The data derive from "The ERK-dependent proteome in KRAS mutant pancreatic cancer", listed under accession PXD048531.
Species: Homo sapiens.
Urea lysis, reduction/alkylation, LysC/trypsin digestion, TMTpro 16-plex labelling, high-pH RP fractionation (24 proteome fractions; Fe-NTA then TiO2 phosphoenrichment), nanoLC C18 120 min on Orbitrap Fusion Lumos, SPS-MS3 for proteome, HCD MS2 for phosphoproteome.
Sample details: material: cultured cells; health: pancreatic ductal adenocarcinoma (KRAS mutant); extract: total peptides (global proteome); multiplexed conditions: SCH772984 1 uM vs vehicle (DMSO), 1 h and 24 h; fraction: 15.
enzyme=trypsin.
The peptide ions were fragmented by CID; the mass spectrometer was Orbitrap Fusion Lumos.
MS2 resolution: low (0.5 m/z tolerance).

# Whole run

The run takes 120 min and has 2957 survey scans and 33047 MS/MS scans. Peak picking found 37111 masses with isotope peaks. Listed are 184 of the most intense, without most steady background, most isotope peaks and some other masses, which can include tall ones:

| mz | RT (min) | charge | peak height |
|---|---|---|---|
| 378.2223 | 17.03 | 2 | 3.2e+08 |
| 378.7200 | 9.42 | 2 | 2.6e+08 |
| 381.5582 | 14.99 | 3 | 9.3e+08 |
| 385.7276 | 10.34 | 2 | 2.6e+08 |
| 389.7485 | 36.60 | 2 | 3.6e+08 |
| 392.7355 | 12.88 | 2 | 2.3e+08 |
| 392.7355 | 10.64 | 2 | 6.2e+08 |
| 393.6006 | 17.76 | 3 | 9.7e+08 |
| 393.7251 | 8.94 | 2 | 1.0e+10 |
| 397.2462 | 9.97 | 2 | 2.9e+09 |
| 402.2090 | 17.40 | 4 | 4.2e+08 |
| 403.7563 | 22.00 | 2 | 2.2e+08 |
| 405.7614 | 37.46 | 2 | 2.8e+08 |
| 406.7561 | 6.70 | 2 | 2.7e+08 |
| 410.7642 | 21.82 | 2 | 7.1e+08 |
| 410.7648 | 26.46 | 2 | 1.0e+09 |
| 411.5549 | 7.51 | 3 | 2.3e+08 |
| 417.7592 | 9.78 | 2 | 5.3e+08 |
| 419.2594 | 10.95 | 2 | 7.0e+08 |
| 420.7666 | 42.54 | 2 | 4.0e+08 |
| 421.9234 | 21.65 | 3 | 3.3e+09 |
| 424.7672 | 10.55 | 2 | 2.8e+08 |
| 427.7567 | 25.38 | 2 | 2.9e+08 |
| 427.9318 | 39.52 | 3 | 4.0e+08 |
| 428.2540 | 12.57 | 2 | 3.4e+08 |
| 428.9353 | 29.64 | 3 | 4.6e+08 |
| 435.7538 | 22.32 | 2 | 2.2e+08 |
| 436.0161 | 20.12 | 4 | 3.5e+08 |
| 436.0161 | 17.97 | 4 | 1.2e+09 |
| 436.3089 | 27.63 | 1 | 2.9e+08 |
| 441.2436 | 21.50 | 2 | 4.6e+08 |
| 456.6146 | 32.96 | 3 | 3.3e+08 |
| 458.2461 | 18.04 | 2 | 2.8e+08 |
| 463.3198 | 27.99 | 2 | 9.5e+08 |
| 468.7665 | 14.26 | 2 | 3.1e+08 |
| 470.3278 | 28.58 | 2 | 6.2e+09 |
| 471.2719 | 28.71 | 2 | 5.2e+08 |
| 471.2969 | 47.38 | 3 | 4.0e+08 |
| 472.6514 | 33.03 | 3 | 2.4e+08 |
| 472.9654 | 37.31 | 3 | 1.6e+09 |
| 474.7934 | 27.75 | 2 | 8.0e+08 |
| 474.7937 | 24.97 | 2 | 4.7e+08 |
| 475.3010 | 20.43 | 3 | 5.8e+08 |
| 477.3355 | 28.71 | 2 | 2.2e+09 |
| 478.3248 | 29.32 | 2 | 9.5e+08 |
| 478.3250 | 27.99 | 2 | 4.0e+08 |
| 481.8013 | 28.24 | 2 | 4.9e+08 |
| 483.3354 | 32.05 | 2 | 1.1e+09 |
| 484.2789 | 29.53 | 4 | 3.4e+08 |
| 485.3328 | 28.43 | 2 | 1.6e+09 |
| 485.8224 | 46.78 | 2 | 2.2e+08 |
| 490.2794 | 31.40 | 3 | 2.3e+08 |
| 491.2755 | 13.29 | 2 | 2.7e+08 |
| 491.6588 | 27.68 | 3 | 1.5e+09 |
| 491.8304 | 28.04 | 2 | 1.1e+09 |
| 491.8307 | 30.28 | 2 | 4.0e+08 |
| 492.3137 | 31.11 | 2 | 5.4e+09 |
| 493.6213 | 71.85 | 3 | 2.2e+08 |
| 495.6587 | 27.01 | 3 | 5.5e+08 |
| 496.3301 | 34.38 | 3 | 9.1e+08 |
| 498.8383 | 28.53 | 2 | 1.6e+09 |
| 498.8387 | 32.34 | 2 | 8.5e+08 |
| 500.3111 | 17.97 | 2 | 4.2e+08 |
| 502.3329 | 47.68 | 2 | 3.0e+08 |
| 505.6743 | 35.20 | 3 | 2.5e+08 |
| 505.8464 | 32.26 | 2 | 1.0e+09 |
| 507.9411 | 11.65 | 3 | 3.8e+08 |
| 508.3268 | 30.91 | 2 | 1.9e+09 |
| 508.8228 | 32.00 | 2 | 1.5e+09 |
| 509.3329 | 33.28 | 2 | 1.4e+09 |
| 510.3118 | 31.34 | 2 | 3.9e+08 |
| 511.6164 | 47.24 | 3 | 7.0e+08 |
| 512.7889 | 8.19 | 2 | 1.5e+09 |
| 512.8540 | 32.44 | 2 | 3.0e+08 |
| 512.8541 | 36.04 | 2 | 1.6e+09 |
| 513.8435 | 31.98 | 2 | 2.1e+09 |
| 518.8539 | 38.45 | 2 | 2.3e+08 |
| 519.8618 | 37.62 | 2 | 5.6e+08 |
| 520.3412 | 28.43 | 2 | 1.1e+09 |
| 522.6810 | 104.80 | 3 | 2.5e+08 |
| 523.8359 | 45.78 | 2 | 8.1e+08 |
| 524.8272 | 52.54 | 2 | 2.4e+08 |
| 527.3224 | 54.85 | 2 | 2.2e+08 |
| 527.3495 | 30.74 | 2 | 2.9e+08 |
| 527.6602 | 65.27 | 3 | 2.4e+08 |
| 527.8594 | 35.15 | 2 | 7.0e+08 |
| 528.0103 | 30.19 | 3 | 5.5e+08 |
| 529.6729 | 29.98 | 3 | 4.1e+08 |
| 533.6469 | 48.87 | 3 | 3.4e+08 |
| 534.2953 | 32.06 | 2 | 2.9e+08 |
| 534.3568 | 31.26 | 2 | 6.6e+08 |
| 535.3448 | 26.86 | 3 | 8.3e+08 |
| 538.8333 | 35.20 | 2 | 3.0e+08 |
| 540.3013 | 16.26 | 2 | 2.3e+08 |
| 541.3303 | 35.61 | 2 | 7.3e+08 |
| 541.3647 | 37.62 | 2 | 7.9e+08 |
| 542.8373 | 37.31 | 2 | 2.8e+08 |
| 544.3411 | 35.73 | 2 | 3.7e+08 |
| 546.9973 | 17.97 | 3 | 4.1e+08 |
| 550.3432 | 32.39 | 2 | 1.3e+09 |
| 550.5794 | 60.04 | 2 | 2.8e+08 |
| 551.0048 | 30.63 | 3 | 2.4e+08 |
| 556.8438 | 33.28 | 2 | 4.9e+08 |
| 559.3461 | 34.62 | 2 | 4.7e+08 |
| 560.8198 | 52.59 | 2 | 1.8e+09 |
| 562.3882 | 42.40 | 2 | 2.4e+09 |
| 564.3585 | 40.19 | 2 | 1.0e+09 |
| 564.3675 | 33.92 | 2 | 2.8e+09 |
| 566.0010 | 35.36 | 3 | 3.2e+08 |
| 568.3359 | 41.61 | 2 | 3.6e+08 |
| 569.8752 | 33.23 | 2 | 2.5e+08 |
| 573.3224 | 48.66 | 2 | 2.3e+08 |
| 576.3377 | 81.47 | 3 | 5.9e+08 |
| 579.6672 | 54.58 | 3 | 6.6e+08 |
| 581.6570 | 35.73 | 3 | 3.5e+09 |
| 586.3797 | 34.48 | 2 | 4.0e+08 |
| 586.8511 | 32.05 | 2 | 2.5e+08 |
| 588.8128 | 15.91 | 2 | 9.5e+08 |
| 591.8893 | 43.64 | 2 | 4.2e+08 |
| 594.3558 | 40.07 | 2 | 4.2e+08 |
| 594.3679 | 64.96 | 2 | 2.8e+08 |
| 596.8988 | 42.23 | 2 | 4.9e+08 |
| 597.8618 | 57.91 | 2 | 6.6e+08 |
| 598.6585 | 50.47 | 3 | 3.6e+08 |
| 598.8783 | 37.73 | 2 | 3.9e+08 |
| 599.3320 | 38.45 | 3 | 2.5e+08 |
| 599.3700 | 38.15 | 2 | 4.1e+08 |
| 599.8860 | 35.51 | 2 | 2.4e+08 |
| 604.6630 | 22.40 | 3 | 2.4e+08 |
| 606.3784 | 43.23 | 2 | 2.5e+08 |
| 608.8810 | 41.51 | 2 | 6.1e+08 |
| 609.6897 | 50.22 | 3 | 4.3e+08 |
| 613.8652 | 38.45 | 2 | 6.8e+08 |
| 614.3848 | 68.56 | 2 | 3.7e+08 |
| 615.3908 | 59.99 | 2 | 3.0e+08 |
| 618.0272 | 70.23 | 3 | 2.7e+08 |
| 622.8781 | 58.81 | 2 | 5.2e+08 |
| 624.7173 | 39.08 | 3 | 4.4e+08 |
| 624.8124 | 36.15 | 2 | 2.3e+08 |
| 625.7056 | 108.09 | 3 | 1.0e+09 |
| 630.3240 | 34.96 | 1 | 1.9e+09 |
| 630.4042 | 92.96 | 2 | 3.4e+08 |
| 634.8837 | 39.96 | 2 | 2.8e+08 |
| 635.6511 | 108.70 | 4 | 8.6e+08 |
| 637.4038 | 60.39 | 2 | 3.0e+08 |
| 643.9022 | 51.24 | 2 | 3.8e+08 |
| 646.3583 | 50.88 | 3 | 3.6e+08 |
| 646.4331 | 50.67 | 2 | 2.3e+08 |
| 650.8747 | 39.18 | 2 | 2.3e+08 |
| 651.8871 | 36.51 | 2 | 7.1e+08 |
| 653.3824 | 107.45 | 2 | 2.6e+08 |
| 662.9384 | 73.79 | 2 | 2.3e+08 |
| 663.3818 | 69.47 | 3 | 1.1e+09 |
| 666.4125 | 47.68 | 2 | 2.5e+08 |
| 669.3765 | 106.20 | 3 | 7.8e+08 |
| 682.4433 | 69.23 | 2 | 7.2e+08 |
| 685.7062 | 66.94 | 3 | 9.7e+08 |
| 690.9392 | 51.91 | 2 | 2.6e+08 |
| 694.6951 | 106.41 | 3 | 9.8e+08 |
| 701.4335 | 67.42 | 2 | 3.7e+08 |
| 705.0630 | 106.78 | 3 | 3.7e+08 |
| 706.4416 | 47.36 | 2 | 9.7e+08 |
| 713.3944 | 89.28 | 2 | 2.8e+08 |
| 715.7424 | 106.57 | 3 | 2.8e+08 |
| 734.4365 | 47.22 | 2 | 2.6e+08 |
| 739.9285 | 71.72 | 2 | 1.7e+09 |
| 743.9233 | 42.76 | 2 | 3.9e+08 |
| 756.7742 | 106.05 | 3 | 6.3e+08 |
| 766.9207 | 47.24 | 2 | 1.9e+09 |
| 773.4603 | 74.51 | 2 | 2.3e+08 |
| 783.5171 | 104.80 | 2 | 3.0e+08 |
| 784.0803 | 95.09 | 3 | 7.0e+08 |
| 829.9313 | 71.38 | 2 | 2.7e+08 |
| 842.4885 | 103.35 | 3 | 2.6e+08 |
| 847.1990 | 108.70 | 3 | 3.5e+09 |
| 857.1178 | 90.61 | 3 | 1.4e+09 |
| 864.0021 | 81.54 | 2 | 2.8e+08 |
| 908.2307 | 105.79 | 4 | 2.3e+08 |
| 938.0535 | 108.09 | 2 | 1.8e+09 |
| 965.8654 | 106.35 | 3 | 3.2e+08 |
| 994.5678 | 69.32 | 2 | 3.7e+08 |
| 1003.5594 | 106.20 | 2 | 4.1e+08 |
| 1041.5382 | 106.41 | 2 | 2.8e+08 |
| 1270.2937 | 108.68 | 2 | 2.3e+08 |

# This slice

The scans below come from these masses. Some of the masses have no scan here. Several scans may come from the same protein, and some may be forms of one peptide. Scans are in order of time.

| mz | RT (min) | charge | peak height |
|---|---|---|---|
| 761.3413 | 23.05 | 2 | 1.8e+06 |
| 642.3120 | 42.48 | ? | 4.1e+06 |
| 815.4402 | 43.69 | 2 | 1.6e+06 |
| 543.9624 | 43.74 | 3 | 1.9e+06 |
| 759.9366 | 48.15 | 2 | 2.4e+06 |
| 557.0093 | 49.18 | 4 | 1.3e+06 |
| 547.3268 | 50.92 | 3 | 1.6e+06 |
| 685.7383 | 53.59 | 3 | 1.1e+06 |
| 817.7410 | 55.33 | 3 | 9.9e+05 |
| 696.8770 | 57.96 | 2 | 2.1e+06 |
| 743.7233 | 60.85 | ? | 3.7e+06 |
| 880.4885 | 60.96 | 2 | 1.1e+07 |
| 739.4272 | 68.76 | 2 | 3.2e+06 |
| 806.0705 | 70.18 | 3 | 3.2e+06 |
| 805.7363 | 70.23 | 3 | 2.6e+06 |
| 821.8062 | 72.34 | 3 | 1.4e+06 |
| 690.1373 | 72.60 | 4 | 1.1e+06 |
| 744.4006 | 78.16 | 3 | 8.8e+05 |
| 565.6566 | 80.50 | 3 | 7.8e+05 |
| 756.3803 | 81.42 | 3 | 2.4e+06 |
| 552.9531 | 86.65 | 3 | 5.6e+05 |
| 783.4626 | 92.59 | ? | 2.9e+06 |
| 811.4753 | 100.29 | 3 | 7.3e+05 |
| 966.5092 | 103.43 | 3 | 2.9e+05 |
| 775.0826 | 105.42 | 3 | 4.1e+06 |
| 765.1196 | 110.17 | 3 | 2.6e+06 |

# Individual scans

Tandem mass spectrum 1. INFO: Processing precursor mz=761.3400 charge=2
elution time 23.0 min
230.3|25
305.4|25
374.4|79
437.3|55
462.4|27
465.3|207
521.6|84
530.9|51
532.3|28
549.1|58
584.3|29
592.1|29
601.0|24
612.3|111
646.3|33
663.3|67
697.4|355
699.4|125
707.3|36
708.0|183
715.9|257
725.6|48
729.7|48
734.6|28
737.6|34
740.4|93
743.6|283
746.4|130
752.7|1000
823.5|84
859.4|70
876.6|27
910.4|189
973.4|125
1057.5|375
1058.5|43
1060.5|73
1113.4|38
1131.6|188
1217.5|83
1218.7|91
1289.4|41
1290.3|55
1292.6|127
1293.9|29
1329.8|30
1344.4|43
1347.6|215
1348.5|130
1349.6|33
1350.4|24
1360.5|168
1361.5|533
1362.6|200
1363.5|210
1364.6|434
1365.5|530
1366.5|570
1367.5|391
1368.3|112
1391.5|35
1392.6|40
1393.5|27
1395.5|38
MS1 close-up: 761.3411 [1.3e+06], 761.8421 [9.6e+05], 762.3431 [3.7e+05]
Annotated peaks:
437.3 a1
462.4 y4
465.3 b1
532.3 y5-NH3
584.3 a2
612.3 b2
646.3 y6-NH3
663.3 y6
699.4 b3
752.7 p-H2O++
823.5 y7
859.4 b4
910.4 y8
973.4 b5
1057.5 y9
1058.5 y9 13C
1060.5 b6
1131.6 b7
1218.7 b8
1347.6 b9
1348.5 b9 13C
Best match: (+304.21)-C(+57.02)FSC(+57.02)NSASER (99%)
Protein: Ras GTPase-activating protein nGAP (RASAL2, Q9UJF2)

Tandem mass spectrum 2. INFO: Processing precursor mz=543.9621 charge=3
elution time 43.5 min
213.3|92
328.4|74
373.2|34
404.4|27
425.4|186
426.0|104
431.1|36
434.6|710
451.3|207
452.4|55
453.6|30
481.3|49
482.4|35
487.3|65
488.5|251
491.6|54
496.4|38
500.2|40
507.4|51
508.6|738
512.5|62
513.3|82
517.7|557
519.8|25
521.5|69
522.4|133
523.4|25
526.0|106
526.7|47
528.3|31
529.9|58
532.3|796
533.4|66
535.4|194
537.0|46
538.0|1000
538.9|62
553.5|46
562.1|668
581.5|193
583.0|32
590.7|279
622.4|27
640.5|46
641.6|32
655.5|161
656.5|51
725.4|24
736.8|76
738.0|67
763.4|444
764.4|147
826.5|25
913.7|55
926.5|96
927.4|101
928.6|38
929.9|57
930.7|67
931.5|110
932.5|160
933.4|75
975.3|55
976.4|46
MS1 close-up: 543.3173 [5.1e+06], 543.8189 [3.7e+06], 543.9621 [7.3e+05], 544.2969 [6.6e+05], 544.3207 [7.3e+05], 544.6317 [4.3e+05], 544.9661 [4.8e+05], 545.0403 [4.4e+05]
Annotated peaks:
425.4 y5-H2O++
434.6 y5++
451.3 y1
452.4 y1 13C
488.5 b7++
508.6 y2
526.0 y7-H2O++
538.0 p-H2O+++
562.1 b8++
581.5 b9-H2O++
590.7 b9++
655.5 y3
656.5 y3 13C
763.4 b5
764.4 b5 13C
Best match: (+304.21)-GEASNPDFGK(+304.21) (98%)
Protein: Solute carrier organic anion transporter family member 4A1 (SLCO4A1, Q96BD0)

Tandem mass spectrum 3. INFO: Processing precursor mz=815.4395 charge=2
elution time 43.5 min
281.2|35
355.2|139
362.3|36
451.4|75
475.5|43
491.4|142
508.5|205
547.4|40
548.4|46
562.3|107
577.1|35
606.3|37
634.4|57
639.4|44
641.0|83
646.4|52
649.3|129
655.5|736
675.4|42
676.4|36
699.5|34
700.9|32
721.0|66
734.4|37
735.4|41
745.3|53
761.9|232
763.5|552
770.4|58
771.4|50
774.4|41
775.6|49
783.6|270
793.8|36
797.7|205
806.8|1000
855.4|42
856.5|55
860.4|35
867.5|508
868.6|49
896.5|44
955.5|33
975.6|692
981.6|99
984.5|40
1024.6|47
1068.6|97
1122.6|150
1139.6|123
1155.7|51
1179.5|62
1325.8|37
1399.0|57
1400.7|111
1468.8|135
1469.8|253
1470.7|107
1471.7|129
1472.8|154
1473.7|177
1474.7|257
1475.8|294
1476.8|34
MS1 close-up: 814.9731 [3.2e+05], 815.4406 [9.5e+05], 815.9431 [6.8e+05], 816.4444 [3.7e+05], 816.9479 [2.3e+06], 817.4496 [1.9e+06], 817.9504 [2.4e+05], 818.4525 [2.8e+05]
Same neutral mass as scan 2, at another charge and at about the same time. Recurring here: that scan's b5, y1, y2 and y3.
Annotated peaks:
362.3 b1
451.4 y1
508.5 y2
562.3 b3
649.3 b4
655.5 y3
735.4 a5
745.3 b5-H2O
763.5 b5
770.4 y4
806.8 p-H2O++
860.4 b6
867.5 y5
868.6 y5 13C
975.6 b7
981.6 y6
1068.6 y7
1122.6 b8
1139.6 y8
1179.5 b9
Best match: (+304.21)-GEASNPDFGK(+304.21) (99%)
Protein: Solute carrier organic anion transporter family member 4A1 (SLCO4A1, Q96BD0)

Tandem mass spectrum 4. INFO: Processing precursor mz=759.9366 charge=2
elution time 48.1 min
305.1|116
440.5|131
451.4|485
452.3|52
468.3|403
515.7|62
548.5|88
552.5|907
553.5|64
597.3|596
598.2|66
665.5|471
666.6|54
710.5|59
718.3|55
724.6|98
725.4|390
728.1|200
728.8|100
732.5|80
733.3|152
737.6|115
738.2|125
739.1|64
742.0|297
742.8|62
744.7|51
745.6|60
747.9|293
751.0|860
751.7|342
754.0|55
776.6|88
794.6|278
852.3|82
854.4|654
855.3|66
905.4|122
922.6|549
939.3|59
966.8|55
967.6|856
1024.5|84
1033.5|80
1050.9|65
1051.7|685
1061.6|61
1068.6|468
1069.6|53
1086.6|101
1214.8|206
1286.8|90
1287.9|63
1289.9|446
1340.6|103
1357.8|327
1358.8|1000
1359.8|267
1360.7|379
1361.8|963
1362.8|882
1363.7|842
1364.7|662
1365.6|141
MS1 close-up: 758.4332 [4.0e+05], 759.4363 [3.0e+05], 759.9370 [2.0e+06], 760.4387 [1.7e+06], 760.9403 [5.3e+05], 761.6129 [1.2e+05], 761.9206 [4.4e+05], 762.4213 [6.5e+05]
Annotated peaks:
440.5 a1
451.4 y1
452.3 y1 13C
468.3 b1
552.5 y2
553.5 y2 13C
597.3 b2
598.2 b2 13C
665.5 y3
666.6 y3 13C
725.4 b3
751.0 p-H2O++
776.6 y4-H2O
794.6 y4
854.4 b4
855.3 b4 13C
922.6 y5
967.6 b5
1051.7 y6
1068.6 b6
1069.6 b6 13C
Best match: (+304.21)-YEQEITK(+304.21) (99%)
Protein: Ras GTPase-activating protein nGAP (RASAL2, Q9UJF2)

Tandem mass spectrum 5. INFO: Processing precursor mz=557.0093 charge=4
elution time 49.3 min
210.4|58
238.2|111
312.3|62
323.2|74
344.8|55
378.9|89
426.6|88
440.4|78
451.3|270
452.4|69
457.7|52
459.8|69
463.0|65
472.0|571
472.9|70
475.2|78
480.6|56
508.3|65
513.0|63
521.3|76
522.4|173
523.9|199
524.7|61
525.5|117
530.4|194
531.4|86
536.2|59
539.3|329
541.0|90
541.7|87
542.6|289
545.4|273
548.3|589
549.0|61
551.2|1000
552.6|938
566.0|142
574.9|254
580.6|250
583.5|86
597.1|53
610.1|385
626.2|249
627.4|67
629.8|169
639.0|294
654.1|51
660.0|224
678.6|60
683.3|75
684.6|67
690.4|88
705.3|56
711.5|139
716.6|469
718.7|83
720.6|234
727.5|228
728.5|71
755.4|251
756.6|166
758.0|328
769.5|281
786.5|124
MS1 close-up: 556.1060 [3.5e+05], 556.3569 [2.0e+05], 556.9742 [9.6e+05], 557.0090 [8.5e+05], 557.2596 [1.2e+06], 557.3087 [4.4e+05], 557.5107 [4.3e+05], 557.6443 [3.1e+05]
Annotated peaks:
312.3 y2
440.4 y3
459.8 b5++
539.3 y7++
551.2 b2
552.6 p-H2O++++
566.0 b7-H2O++
574.9 b7++
626.2 y4
627.4 y4 13C
629.8 b8-H2O++
639.0 b8++
711.5 b9-H2O++
718.7 y10++
720.6 b9++
769.5 y11++
786.5 y5
Best match: (+304.21)-VFHTEDDQYC(+57.02)WQHR (99%)
Protein: Zinc finger CCCH domain-containing protein 7A (ZC3H7A, Q8IWR0)

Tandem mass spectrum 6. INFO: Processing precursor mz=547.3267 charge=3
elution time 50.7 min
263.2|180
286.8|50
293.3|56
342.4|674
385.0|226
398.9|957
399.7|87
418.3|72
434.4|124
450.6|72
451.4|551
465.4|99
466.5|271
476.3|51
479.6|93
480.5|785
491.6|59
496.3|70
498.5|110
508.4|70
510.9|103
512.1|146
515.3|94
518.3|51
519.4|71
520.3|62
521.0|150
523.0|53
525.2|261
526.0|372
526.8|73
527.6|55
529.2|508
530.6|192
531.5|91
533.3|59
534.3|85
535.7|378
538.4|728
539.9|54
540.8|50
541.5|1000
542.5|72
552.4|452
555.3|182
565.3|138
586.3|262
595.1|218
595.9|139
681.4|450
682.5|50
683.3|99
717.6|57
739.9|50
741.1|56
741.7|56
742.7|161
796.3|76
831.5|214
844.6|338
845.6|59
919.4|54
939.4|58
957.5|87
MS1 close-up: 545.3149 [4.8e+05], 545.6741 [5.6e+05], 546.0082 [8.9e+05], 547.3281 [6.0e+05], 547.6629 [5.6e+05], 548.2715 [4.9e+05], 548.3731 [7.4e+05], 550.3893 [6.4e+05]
Annotated peaks:
342.4 b3++
398.9 b4++
418.3 b1
434.4 y1-NH3
451.4 y1
479.6 y5++
480.5 b5++
541.5 p-H2O+++
552.4 y2
555.3 b2
586.3 b7-H2O++
681.4 y3
682.5 y3 13C
844.6 y4
845.6 y4 13C
957.5 y5
Best match: (+304.21)-LHQLYETK(+304.21) (99%)
Protein: Coiled-coil domain-containing protein 186 (CCDC186, Q7Z3E2)

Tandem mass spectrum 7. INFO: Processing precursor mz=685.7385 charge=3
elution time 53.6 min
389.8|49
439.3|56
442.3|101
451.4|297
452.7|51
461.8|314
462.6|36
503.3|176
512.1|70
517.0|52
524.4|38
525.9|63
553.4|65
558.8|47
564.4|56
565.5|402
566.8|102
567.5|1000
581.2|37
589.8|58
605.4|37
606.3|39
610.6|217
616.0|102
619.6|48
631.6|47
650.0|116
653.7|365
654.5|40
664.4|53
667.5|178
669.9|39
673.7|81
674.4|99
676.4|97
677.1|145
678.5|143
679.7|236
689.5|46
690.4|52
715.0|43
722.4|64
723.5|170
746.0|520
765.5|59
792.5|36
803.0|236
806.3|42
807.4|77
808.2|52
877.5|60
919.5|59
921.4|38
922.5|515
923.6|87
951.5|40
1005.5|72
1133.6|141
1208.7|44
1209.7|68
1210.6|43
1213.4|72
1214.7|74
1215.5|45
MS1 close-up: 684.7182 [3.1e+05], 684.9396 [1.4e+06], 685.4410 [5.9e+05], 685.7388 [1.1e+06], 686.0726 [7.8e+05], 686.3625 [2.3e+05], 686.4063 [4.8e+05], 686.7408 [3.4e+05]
Annotated peaks:
439.3 b6++
442.3 b1
451.4 y1
461.8 y5++
503.3 b7++
525.9 y6++
565.5 y2
567.5 b8++
610.6 b3
616.0 b9++
678.5 y3
679.7 p-H2O+++
723.5 y10++
746.0 b11++
803.0 b12++
877.5 b6
922.5 y5
923.6 y5 13C
1005.5 b7
1133.6 b8
Best match: (+304.21)-HPAPAVQQPFINK(+304.21) (99%)
Protein: Myocardin-related transcription factor B (MRTFB, Q9ULH7)

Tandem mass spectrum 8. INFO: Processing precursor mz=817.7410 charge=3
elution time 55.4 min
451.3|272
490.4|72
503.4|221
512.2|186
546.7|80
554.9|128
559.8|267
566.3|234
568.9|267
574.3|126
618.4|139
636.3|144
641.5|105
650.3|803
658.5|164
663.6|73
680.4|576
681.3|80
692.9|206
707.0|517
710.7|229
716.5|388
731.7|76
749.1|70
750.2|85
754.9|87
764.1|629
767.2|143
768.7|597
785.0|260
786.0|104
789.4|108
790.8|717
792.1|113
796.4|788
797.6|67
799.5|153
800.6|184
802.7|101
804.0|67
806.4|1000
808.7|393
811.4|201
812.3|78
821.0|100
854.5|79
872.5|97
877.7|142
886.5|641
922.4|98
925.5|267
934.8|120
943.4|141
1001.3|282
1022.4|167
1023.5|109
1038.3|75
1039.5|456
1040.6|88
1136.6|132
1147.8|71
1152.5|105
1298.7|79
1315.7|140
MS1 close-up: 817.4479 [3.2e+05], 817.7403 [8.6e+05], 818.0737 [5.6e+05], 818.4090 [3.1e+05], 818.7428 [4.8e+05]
Annotated peaks:
451.3 y1
503.4 b8-H2O++
512.2 b8++
559.8 b9-H2O++
566.3 y2
568.9 b9++
574.3 b4
641.5 b10-H2O++
650.3 b10++
658.5 y8++
680.4 y3
681.3 y3 13C
707.0 b11++
716.5 y15+++
754.9 b12-H2O++ or y16+++
764.1 b12++
811.4 y4
812.3 y4 13C
821.0 b13++
886.5 b14++
922.4 b7
925.5 y5
943.4 b15++
1022.4 y6-NH3
1039.5 y6
1040.6 y6 13C
1136.6 b9
1152.5 y7
1298.7 y8-NH3
1315.7 y8
Best match: (+42.01)-M(+15.99)DIRPNHTIYINNMNDK(+304.21) (99%)
Protein: U2 small nuclear ribonucleoprotein B'' (SNRPB2, P08579)

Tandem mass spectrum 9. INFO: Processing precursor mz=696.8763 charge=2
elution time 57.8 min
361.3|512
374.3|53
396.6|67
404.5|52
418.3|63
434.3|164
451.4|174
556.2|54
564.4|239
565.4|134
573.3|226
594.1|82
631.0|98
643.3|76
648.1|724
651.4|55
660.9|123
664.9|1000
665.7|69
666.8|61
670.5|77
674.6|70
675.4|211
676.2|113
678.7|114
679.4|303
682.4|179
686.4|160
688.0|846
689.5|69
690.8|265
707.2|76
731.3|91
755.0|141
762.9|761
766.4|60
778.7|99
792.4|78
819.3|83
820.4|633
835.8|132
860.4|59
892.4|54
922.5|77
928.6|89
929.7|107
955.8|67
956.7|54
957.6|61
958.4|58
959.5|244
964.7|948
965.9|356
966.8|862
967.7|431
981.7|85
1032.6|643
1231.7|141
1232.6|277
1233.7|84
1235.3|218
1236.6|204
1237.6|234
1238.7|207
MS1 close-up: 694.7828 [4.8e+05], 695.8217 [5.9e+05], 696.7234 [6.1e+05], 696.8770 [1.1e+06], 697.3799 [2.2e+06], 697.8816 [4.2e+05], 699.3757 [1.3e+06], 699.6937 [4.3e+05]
Annotated peaks:
361.3 y3
434.3 b1
556.2 y5-NH3
573.3 y5
679.4 a3
686.4 y6
688.0 p-H2O++
689.5 b3-H2O
792.4 a4
820.4 b4
959.5 y8
1032.6 b6
Best match: (+304.21)-EC(+57.02)IIPDVSR (95%)
Protein: Protein O-linked-mannose beta-1,2-N-acetylglucosaminyltransferase 1 (POMGNT1, Q8WZA1)

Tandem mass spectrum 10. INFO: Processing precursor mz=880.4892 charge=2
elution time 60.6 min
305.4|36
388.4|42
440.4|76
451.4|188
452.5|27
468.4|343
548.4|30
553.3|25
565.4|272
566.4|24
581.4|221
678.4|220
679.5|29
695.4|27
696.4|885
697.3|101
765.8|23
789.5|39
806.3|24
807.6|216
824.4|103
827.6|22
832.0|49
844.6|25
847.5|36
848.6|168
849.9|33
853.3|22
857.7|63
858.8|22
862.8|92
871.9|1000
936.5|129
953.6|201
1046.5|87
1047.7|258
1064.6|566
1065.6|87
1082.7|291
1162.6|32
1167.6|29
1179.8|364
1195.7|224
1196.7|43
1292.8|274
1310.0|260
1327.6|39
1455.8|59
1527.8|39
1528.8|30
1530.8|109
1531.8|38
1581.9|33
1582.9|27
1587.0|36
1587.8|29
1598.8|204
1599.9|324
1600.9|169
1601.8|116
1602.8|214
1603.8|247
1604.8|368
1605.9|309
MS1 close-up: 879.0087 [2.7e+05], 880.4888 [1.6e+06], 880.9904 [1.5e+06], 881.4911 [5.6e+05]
Annotated peaks:
440.4 a1
451.4 y1
452.5 y1 13C
468.4 b1
548.4 y2-NH3
553.3 a2
565.4 y2
566.4 y2 13C
581.4 b2
678.4 y3 or b3-H2O
696.4 b3
697.3 b3 13C
789.5 y4-H2O
807.6 y4
824.4 b4
871.9 p-H2O++
936.5 y5 or b5-NH3
953.6 b5
1047.7 y6-NH3
1064.6 y6
1082.7 b6
1162.6 y7-NH3
1167.6 a7
1179.8 y7
1195.7 b7
1196.7 b7 13C
1292.8 y8
Best match: (+304.21)-YIDQEELNK(+304.21) (99%)
Protein: Heat shock protein HSP 90-beta (HSP90AB1, P08238) (or a close relative)

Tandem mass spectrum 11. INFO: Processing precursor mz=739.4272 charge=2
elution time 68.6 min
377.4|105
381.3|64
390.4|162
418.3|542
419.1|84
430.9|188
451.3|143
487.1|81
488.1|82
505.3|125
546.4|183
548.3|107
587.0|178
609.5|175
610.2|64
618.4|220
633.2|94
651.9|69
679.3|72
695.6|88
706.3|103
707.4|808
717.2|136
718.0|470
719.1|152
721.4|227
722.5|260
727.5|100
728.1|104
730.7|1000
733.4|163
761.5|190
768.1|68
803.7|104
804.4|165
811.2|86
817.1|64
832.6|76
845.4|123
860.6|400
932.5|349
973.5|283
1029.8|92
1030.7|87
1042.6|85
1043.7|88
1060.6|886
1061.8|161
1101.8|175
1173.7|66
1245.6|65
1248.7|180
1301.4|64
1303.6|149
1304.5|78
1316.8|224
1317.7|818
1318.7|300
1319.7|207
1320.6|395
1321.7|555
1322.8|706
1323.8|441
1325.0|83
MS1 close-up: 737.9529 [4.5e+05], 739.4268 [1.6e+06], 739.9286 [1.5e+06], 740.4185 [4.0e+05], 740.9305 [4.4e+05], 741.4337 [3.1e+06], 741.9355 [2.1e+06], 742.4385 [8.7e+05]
Annotated peaks:
390.4 a1
418.3 b1
419.1 b1 13C
505.3 y4
546.4 b2
618.4 y5
730.7 p-H2O++
761.5 b4
832.6 a5
845.4 y7
860.6 b5
932.5 y8
973.5 b6
1042.6 y9-H2O
1060.6 y9
1061.8 y9 13C
1101.8 b7
1303.6 b9
1304.5 b9 13C
Best match: (+304.21)-LQSQVLQAMR (99%)
Protein: NADH dehydrogenase [ubiquinone] 1 alpha subcomplex assembly factor 3 (NDUFAF3, Q9BU61)

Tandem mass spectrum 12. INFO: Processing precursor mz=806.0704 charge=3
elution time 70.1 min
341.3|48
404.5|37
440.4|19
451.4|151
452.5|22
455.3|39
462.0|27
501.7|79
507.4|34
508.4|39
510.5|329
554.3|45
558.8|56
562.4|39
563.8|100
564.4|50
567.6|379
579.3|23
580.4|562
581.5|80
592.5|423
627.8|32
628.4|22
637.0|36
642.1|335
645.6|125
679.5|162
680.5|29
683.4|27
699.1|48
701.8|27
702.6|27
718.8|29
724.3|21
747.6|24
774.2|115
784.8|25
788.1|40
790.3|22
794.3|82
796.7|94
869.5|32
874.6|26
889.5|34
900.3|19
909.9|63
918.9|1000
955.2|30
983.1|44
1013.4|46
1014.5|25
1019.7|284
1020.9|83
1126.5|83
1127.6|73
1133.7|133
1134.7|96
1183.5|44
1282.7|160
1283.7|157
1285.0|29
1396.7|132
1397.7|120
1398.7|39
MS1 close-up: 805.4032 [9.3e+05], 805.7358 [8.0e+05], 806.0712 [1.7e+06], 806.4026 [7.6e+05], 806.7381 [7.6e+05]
Annotated peaks:
451.4 y1
452.5 y1 13C
510.5 y6++
562.4 y2-H2O
563.8 b6++
564.4 b2
567.6 y7++
580.4 y2
581.5 y2 13C
592.5 b7++
642.1 b8++
645.6 y9++
679.5 y3
680.5 y3 13C
699.1 b9++
724.3 b3
747.6 b10++
918.9 b13++
983.1 b14++
1013.4 b5
1014.5 b5 13C
1019.7 y6
1126.5 b6
1127.6 b6 13C
1133.7 y7
1134.7 y7 13C
1183.5 b7
1282.7 b8
1283.7 b8 13C
1396.7 b9
1397.7 b9 13C
Best match: (+304.21)-VC(+57.02)C(+57.02)C(+57.02)ELGVNPDQVEK(+304.21) picked at isotope +1 (98%)
Protein: Ankyrin repeat domain-containing protein 40 (ANKRD40, Q6AI12)

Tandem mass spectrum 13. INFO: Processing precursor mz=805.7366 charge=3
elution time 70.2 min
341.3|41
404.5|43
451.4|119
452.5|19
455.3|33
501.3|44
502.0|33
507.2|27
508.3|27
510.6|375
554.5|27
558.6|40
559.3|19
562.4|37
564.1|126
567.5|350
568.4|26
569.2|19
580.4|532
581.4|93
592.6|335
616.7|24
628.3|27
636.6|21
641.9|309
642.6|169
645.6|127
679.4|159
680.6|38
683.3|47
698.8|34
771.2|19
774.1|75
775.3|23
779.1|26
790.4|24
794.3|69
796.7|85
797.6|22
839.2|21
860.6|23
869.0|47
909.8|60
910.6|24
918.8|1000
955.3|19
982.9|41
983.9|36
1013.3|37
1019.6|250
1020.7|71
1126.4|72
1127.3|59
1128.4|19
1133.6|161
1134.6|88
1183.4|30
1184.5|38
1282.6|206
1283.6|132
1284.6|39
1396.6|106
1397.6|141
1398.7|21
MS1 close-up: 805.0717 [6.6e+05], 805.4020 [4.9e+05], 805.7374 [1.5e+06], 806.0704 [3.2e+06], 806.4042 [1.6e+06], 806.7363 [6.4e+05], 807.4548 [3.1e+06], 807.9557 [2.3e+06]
Annotated peaks:
451.4 y1
452.5 y1 13C
510.6 y6++
562.4 y2-H2O
564.1 b6++
567.5 y7++
580.4 y2
581.4 y2 13C
592.6 b7++
641.9 b8++
645.6 y9++
679.4 y3
680.6 y3 13C
698.8 b9++
790.4 y4-NH3
869.0 b12++
918.8 b13++
982.9 b14++
1013.3 b5
1019.6 y6
1020.7 y6 13C
1126.4 b6
1127.3 b6 13C
1133.6 y7
1134.6 y7 13C
1183.4 b7
1282.6 b8
1283.6 b8 13C
1396.6 b9
Best match: (+304.21)-VC(+57.02)C(+57.02)C(+57.02)ELGVNPDQVEK(+304.21) (99%)
Protein: Ankyrin repeat domain-containing protein 40 (ANKRD40, Q6AI12)

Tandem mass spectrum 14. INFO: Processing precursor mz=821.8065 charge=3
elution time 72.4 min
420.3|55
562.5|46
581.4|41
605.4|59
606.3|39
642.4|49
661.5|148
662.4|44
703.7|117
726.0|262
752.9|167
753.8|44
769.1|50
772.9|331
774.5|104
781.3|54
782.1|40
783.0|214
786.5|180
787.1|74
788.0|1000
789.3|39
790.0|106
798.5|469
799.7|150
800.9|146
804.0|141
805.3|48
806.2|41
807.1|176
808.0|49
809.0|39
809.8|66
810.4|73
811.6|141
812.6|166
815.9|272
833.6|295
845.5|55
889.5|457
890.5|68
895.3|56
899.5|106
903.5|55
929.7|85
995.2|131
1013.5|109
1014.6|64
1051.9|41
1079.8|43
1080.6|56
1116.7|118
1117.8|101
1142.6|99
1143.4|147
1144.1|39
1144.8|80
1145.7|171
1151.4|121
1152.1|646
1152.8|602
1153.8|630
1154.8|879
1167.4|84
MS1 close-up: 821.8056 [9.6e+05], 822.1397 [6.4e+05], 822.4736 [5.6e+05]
Annotated peaks:
420.3 y4
562.5 b3
661.5 b7++
726.0 b8++
774.5 b5
783.0 b9++
788.0 y12++
798.5 y8
815.9 p-H2O+++
833.6 b10++
845.5 y13++
889.5 b6
890.5 b6 13C
895.3 y14++
899.5 y9
995.2 y16++
1013.5 y10
1014.6 y10 13C
1142.6 y11
Best match: (+304.21)-GLSLVDK(+304.21)ENTPPALSGTR (99%)
Protein: Ribonucleoside-diphosphate reductase subunit M2 (RRM2, P31350)

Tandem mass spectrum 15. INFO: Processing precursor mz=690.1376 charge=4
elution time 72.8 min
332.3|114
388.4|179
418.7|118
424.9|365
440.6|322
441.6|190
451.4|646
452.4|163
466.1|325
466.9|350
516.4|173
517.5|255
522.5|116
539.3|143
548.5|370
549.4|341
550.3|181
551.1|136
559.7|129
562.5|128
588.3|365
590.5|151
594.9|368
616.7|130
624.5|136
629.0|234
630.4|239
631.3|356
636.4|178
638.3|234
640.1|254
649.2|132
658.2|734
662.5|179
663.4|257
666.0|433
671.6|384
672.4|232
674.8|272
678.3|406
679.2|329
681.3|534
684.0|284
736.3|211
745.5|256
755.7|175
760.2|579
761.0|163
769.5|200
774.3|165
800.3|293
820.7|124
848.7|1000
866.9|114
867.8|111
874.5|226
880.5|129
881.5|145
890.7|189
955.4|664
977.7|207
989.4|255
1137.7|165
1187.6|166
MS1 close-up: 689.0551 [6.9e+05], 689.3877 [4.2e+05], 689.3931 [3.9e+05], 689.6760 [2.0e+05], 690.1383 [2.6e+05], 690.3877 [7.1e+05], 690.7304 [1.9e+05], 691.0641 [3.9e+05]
Annotated peaks:
424.9 y7++
517.5 b2
539.3 y4
629.0 y13+++
630.4 b3
638.3 y5
666.0 b9-H2O++ or y14-H2O+++
674.8 b9++
745.5 b4
820.7 y11++
848.7 y7
874.5 b5
955.4 b11++
977.7 y8
Best match: (+304.21)-LVLDEDEETK(+304.21)EPLVQVHR (99%)
Protein: Transcriptional regulator ATRX (ATRX, P46100)

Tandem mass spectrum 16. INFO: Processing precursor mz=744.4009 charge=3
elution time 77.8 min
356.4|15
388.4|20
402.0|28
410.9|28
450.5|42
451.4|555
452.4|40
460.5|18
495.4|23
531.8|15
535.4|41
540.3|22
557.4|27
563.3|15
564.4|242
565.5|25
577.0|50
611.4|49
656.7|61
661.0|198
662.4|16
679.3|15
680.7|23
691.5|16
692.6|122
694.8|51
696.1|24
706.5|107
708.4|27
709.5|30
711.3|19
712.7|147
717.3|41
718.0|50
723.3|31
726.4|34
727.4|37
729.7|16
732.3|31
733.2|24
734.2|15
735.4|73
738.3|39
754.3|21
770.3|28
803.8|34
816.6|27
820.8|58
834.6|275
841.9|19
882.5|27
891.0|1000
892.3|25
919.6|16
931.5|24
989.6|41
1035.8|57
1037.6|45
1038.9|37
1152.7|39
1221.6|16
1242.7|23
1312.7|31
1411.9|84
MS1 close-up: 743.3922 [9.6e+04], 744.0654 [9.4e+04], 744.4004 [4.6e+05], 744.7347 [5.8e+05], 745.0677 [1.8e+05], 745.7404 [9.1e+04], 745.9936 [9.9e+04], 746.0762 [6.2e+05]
Annotated peaks:
410.9 y4++
451.4 y1
452.4 y1 13C
495.4 b6++
535.4 b2
564.4 y2
565.5 y2 13C
577.0 b7++
692.6 y3
706.5 b9++
727.4 b4-H2O
820.8 y4
834.6 b11++
891.0 b12++
989.6 b6
1152.7 b7
1312.7 b8
1411.9 b9
Best match: (+304.21)-TEPIDEYC(+57.02)VQQLK(+304.21) (99%)
Protein: Heat shock protein HSP 90-beta (HSP90AB1, P08238) (or a close relative)

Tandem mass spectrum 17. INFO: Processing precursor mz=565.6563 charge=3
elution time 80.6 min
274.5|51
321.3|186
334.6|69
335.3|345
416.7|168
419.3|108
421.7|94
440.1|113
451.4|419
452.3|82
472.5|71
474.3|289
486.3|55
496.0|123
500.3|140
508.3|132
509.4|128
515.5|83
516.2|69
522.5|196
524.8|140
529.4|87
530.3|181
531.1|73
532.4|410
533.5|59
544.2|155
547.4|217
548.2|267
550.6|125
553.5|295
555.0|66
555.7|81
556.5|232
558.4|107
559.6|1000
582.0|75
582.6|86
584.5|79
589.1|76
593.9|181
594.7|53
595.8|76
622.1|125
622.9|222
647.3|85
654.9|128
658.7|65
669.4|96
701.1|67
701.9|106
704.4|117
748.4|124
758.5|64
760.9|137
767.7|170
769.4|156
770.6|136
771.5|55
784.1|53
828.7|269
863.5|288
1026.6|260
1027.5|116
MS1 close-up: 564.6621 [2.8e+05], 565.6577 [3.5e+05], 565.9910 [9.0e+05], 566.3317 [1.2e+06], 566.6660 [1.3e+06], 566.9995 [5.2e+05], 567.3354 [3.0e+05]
Annotated peaks:
335.3 b3++
416.7 b4++
419.3 b1
474.3 b5++
500.3 y4
524.8 b6++
532.4 b2
533.5 b2 13C
559.6 p-H2O+++
582.6 y9++
647.3 y5
654.9 b8++
669.4 b3
704.4 b9++
748.4 y6
760.9 b10++
863.5 y7
1026.6 y8
1027.5 y8 13C
Best match: (+304.21)-NLHYDTFLVIR (99%)
Protein: VIP36-like protein (LMAN2L, Q9H0V9)

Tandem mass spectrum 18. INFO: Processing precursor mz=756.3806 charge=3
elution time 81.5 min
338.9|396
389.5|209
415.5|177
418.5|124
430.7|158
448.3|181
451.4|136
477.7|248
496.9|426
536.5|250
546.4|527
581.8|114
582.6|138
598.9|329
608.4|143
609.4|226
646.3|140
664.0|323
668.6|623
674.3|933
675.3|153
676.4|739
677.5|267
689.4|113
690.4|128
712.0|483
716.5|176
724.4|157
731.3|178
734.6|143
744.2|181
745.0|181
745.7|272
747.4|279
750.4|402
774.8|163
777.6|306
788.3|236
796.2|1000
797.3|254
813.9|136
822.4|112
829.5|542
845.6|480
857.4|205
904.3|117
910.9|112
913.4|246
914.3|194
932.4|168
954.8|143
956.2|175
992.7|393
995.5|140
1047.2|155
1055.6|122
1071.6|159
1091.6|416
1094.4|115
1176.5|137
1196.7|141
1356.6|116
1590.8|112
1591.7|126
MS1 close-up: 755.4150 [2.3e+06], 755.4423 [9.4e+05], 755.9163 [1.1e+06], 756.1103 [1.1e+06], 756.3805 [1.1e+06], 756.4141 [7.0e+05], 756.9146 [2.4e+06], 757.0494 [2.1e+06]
Annotated peaks:
448.3 y3
496.9 b6++
546.4 b7++
668.6 b9++
674.3 y5
675.3 y5 13C
712.0 b10++
716.5 b4
731.3 b11-H2O++
750.4 p-H2O+++
788.3 y6
829.5 b5
845.6 y7
910.9 b14++
932.4 y8
992.7 b6
1047.2 b16++
1091.6 b7
1176.5 y10
Best match: (+304.21)-PSNILYVDESGNPEC(+57.02)LR (99%)
Protein: Ribosomal protein S6 kinase alpha-1 (RPS6KA1, Q15418)

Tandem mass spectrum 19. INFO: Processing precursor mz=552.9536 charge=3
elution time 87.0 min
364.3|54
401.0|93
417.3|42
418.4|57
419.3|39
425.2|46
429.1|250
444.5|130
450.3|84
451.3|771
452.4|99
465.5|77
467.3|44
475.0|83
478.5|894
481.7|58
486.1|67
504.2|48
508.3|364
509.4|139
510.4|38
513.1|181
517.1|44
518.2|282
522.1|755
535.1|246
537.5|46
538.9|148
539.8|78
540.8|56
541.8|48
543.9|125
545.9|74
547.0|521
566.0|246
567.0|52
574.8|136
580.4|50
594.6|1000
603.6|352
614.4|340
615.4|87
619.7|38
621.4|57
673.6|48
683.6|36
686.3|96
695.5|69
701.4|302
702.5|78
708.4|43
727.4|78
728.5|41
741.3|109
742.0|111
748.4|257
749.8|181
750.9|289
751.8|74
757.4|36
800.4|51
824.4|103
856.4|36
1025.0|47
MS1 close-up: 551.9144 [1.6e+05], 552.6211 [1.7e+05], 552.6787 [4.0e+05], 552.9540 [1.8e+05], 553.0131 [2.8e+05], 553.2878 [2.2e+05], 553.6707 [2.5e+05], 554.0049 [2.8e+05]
Annotated peaks:
481.7 y7++
486.1 b5++
538.9 y4
547.0 p-H2O+++
566.0 b2
567.0 b2 13C
619.7 y9++
686.3 y5
742.0 b9++
Best match: (+304.21)-NFEEFFNLHR (99%)
Protein: Interferon-induced GTP-binding protein Mx1 (MX1, P20591)

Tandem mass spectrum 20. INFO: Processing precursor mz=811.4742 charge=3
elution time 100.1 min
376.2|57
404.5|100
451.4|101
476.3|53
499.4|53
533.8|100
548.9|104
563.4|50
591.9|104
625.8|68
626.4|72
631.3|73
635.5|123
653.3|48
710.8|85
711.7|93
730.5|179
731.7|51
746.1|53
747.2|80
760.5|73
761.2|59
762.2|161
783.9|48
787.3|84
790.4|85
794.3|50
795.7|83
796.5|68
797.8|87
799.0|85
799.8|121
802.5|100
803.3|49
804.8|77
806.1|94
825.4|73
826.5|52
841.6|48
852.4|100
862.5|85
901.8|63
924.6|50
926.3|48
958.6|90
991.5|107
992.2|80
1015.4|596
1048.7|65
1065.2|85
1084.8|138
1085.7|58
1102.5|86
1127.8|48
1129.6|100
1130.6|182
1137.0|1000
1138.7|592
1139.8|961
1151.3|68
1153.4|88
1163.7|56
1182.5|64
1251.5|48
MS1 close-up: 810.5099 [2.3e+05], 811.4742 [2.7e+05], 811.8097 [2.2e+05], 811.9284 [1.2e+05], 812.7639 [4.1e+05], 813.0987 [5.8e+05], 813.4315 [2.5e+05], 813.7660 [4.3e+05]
Annotated peaks:
404.5 b1
451.4 y3
631.3 b3
730.5 b4
731.7 b4 13C
795.7 b13-H2O++
804.8 b13++
825.4 y6
852.4 y15++
958.6 y17++
991.5 b16++
1015.4 y18++
1129.6 b18++
Best match: (+304.21)-VLNVPVAVIAGNRPNYLYR (99%)
Protein: Protein O-linked-mannose beta-1,2-N-acetylglucosaminyltransferase 1 (POMGNT1, Q8WZA1)

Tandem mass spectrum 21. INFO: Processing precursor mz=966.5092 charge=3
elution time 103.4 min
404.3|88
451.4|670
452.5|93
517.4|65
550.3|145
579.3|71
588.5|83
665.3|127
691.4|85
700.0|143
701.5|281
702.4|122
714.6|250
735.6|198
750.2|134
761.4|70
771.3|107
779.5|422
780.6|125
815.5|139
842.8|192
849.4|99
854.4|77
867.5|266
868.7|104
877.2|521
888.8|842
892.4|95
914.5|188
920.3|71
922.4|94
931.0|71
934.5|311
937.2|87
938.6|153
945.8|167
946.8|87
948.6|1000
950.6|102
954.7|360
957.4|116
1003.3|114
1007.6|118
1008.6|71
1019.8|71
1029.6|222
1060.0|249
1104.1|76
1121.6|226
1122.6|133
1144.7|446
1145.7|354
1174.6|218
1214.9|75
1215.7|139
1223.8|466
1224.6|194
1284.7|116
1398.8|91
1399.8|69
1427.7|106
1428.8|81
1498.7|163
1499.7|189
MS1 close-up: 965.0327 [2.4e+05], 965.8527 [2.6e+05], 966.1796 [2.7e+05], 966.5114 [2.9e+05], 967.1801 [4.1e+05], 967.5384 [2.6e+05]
Annotated peaks:
404.3 b1
451.4 y1
452.5 y1 13C
517.4 b2
550.3 y2
588.5 b3
665.3 y3
701.5 b4
702.4 b4 13C
714.6 b11++
750.2 b12++
761.4 y4-H2O
771.3 y11++
779.5 y4
780.6 y4 13C
815.5 b5
877.2 y13++
888.8 b14++
914.5 b6
937.2 b15-H2O++
945.8 b15++
1007.6 y6
1008.6 y6 13C
1029.6 b7
1060.0 b17++
1121.6 y7
1122.6 y7 13C
1144.7 b8
1145.7 b8 13C
1174.6 b19++
1223.8 b20++ or b9-H2O
1284.7 y8
1427.7 b11
1428.8 b11 13C
1498.7 b12
1499.7 b12 13C
Best match: (+304.21)-VIAINVDDPDAAN(+0.98)YNDINDVK(+304.21) (40%); or (+304.21)-VIAINVDDPDAANYNDINDVK(+304.21) picked at isotope +1 (35%); or (+304.21)-VIAINVDDPDAANYN(+0.98)DINDVK(+304.21) (10%)
Protein: Inorganic pyrophosphatase (PPA1, Q15181), if the peptide is right

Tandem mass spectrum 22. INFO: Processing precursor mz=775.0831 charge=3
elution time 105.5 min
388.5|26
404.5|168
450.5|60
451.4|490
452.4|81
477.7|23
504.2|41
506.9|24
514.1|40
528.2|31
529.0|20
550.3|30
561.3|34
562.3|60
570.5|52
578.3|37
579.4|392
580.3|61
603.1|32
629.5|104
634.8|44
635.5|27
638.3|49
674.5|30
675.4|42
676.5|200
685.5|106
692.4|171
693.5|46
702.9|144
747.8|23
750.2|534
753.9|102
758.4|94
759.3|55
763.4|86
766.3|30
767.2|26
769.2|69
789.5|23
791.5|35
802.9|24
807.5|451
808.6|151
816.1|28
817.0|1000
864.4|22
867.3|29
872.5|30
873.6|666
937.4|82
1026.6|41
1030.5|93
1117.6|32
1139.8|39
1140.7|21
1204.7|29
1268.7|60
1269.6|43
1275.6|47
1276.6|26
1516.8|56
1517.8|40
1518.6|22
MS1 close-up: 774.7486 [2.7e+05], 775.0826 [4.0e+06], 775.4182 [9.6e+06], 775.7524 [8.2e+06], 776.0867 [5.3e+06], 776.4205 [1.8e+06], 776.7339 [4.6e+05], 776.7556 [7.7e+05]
Annotated peaks:
404.5 y4++
451.4 y1
452.4 y1 13C
550.3 y2
570.5 b7++
692.4 y3-H2O
750.2 b10-H2O++
789.5 y4-H2O
807.5 y4
808.6 y4 13C
1026.6 b6
1139.8 b7
1140.7 b7 13C
1268.7 b8
1269.6 b8 13C
1516.8 b10
1517.8 b10 13C
Best match: (+304.21)-EFLFNAIETM(+15.99)PC(+57.02)VK(+304.21) (95%)
Protein: Ribonucleoside-diphosphate reductase subunit M2 (RRM2, P31350)

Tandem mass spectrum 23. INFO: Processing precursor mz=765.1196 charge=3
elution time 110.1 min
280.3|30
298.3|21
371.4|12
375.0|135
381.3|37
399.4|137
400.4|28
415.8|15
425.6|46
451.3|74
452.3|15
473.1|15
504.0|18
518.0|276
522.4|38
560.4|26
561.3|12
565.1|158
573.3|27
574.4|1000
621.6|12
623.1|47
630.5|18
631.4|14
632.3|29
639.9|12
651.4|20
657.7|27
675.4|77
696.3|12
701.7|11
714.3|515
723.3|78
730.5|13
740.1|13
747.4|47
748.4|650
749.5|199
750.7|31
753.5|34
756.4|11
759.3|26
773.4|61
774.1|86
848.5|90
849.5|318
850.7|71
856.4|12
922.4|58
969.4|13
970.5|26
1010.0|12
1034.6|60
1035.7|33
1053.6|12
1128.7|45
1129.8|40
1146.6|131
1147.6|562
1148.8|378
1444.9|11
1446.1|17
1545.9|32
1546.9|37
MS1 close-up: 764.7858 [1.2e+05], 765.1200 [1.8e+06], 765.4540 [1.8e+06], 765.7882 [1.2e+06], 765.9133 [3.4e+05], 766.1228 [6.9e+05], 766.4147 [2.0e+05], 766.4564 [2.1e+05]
Annotated peaks:
375.0 y4++
451.3 y1
452.3 y1 13C
518.0 b6++
522.4 y2
623.1 b8++
714.3 y10-H2O++ or b10-H2O++
748.4 y4
749.5 y4 13C
759.3 p-H2O+++
773.4 b11++
848.5 b5
849.5 y5
850.7 y5 13C
1034.6 b6
1035.7 b6 13C
1128.7 y8-H2O
1129.8 y8-H2O 13C
1146.6 y8
1147.6 b7
1148.8 b7 13C
1444.9 b10
1545.9 b11
1546.9 b11 13C
Best match: (+304.21)-VLPSFWIPSLTPEAK(+304.21) (99%)
Protein: Nitric oxide synthase-interacting protein (NOSIP, Q9Y314)

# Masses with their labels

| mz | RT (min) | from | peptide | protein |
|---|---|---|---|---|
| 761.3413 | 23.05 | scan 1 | (+304.21)-C(+57.02)FSC(+57.02)NSASER | RASAL2 |
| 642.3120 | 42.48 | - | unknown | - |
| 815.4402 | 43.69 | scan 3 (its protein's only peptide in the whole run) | (+304.21)-GEASNPDFGK(+304.21) | SLCO4A1 (rests on one peptide) |
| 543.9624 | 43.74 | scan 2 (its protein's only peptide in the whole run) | (+304.21)-GEASNPDFGK(+304.21) | SLCO4A1 (rests on one peptide) |
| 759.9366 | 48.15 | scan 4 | (+304.21)-YEQEITK(+304.21) | RASAL2 |
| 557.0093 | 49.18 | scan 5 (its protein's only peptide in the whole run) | (+304.21)-VFHTEDDQYC(+57.02)WQHR | ZC3H7A (rests on one peptide) |
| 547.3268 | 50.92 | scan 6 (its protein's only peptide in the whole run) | (+304.21)-LHQLYETK(+304.21) | CCDC186 (rests on one peptide) |
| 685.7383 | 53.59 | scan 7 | (+304.21)-HPAPAVQQPFINK(+304.21) | MRTFB |
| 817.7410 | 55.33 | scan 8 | (+42.01)-M(+15.99)DIRPNHTIYINNMNDK(+304.21) | SNRPB2 |
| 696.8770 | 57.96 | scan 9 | (+304.21)-EC(+57.02)IIPDVSR | POMGNT1 |
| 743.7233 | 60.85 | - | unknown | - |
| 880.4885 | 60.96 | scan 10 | (+304.21)-YIDQEELNK(+304.21) | HSP90AB1 (or a close relative) |
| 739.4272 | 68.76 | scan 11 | (+304.21)-LQSQVLQAMR | NDUFAF3 |
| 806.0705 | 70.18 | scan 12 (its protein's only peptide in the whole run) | (+304.21)-VC(+57.02)C(+57.02)C(+57.02)ELGVNPDQVEK(+304.21) picked at isotope +1 | ANKRD40 (rests on one peptide) |
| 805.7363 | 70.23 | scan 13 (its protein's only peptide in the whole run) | (+304.21)-VC(+57.02)C(+57.02)C(+57.02)ELGVNPDQVEK(+304.21) | ANKRD40 (rests on one peptide) |
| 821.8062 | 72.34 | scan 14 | (+304.21)-GLSLVDK(+304.21)ENTPPALSGTR | RRM2 |
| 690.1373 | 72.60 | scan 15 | (+304.21)-LVLDEDEETK(+304.21)EPLVQVHR | ATRX |
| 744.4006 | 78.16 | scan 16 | (+304.21)-TEPIDEYC(+57.02)VQQLK(+304.21) | HSP90AB1 (or a close relative) |
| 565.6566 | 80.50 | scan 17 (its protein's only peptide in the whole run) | (+304.21)-NLHYDTFLVIR | LMAN2L (rests on one peptide) |
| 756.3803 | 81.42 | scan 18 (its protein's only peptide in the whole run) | (+304.21)-PSNILYVDESGNPEC(+57.02)LR | RPS6KA1 (rests on one peptide) |
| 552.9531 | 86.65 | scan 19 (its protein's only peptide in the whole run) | (+304.21)-NFEEFFNLHR | MX1 (rests on one peptide) |
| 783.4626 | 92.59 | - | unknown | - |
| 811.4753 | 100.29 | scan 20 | (+304.21)-VLNVPVAVIAGNRPNYLYR | POMGNT1 |
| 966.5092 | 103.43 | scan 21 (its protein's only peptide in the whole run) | (+304.21)-VIAINVDDPDAAN(+0.98)YNDINDVK(+304.21) (only a guess) | PPA1, if the peptide is right (rests on one peptide) |
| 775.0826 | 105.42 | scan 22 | (+304.21)-EFLFNAIETM(+15.99)PC(+57.02)VK(+304.21) | RRM2 |
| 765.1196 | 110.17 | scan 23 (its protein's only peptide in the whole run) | (+304.21)-VLPSFWIPSLTPEAK(+304.21) | NOSIP (rests on one peptide) |

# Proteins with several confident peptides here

- Scans 1 and 4: 2 peptides of Ras GTPase-activating protein nGAP (RASAL2, Q9UJF2). These scans cover residues 137-146 and 989-995 of its 1139 residues.
- Scans 9 and 20: 2 peptides of Protein O-linked-mannose beta-1,2-N-acetylglucosaminyltransferase 1 (POMGNT1, Q8WZA1). These scans cover residues 299-317 and 489-497 of its 660 residues.
- Scans 10 and 16: 2 peptides of Heat shock protein HSP 90-beta (HSP90AB1, P08238). These scans cover residues 276-284 and 514-526 of its 724 residues. Each could also come from a close relative.
- Scans 14 and 22: 2 peptides of Ribonucleoside-diphosphate reductase subunit M2 (RRM2, P31350). These scans cover residues 24-41 and 191-204 of its 389 residues.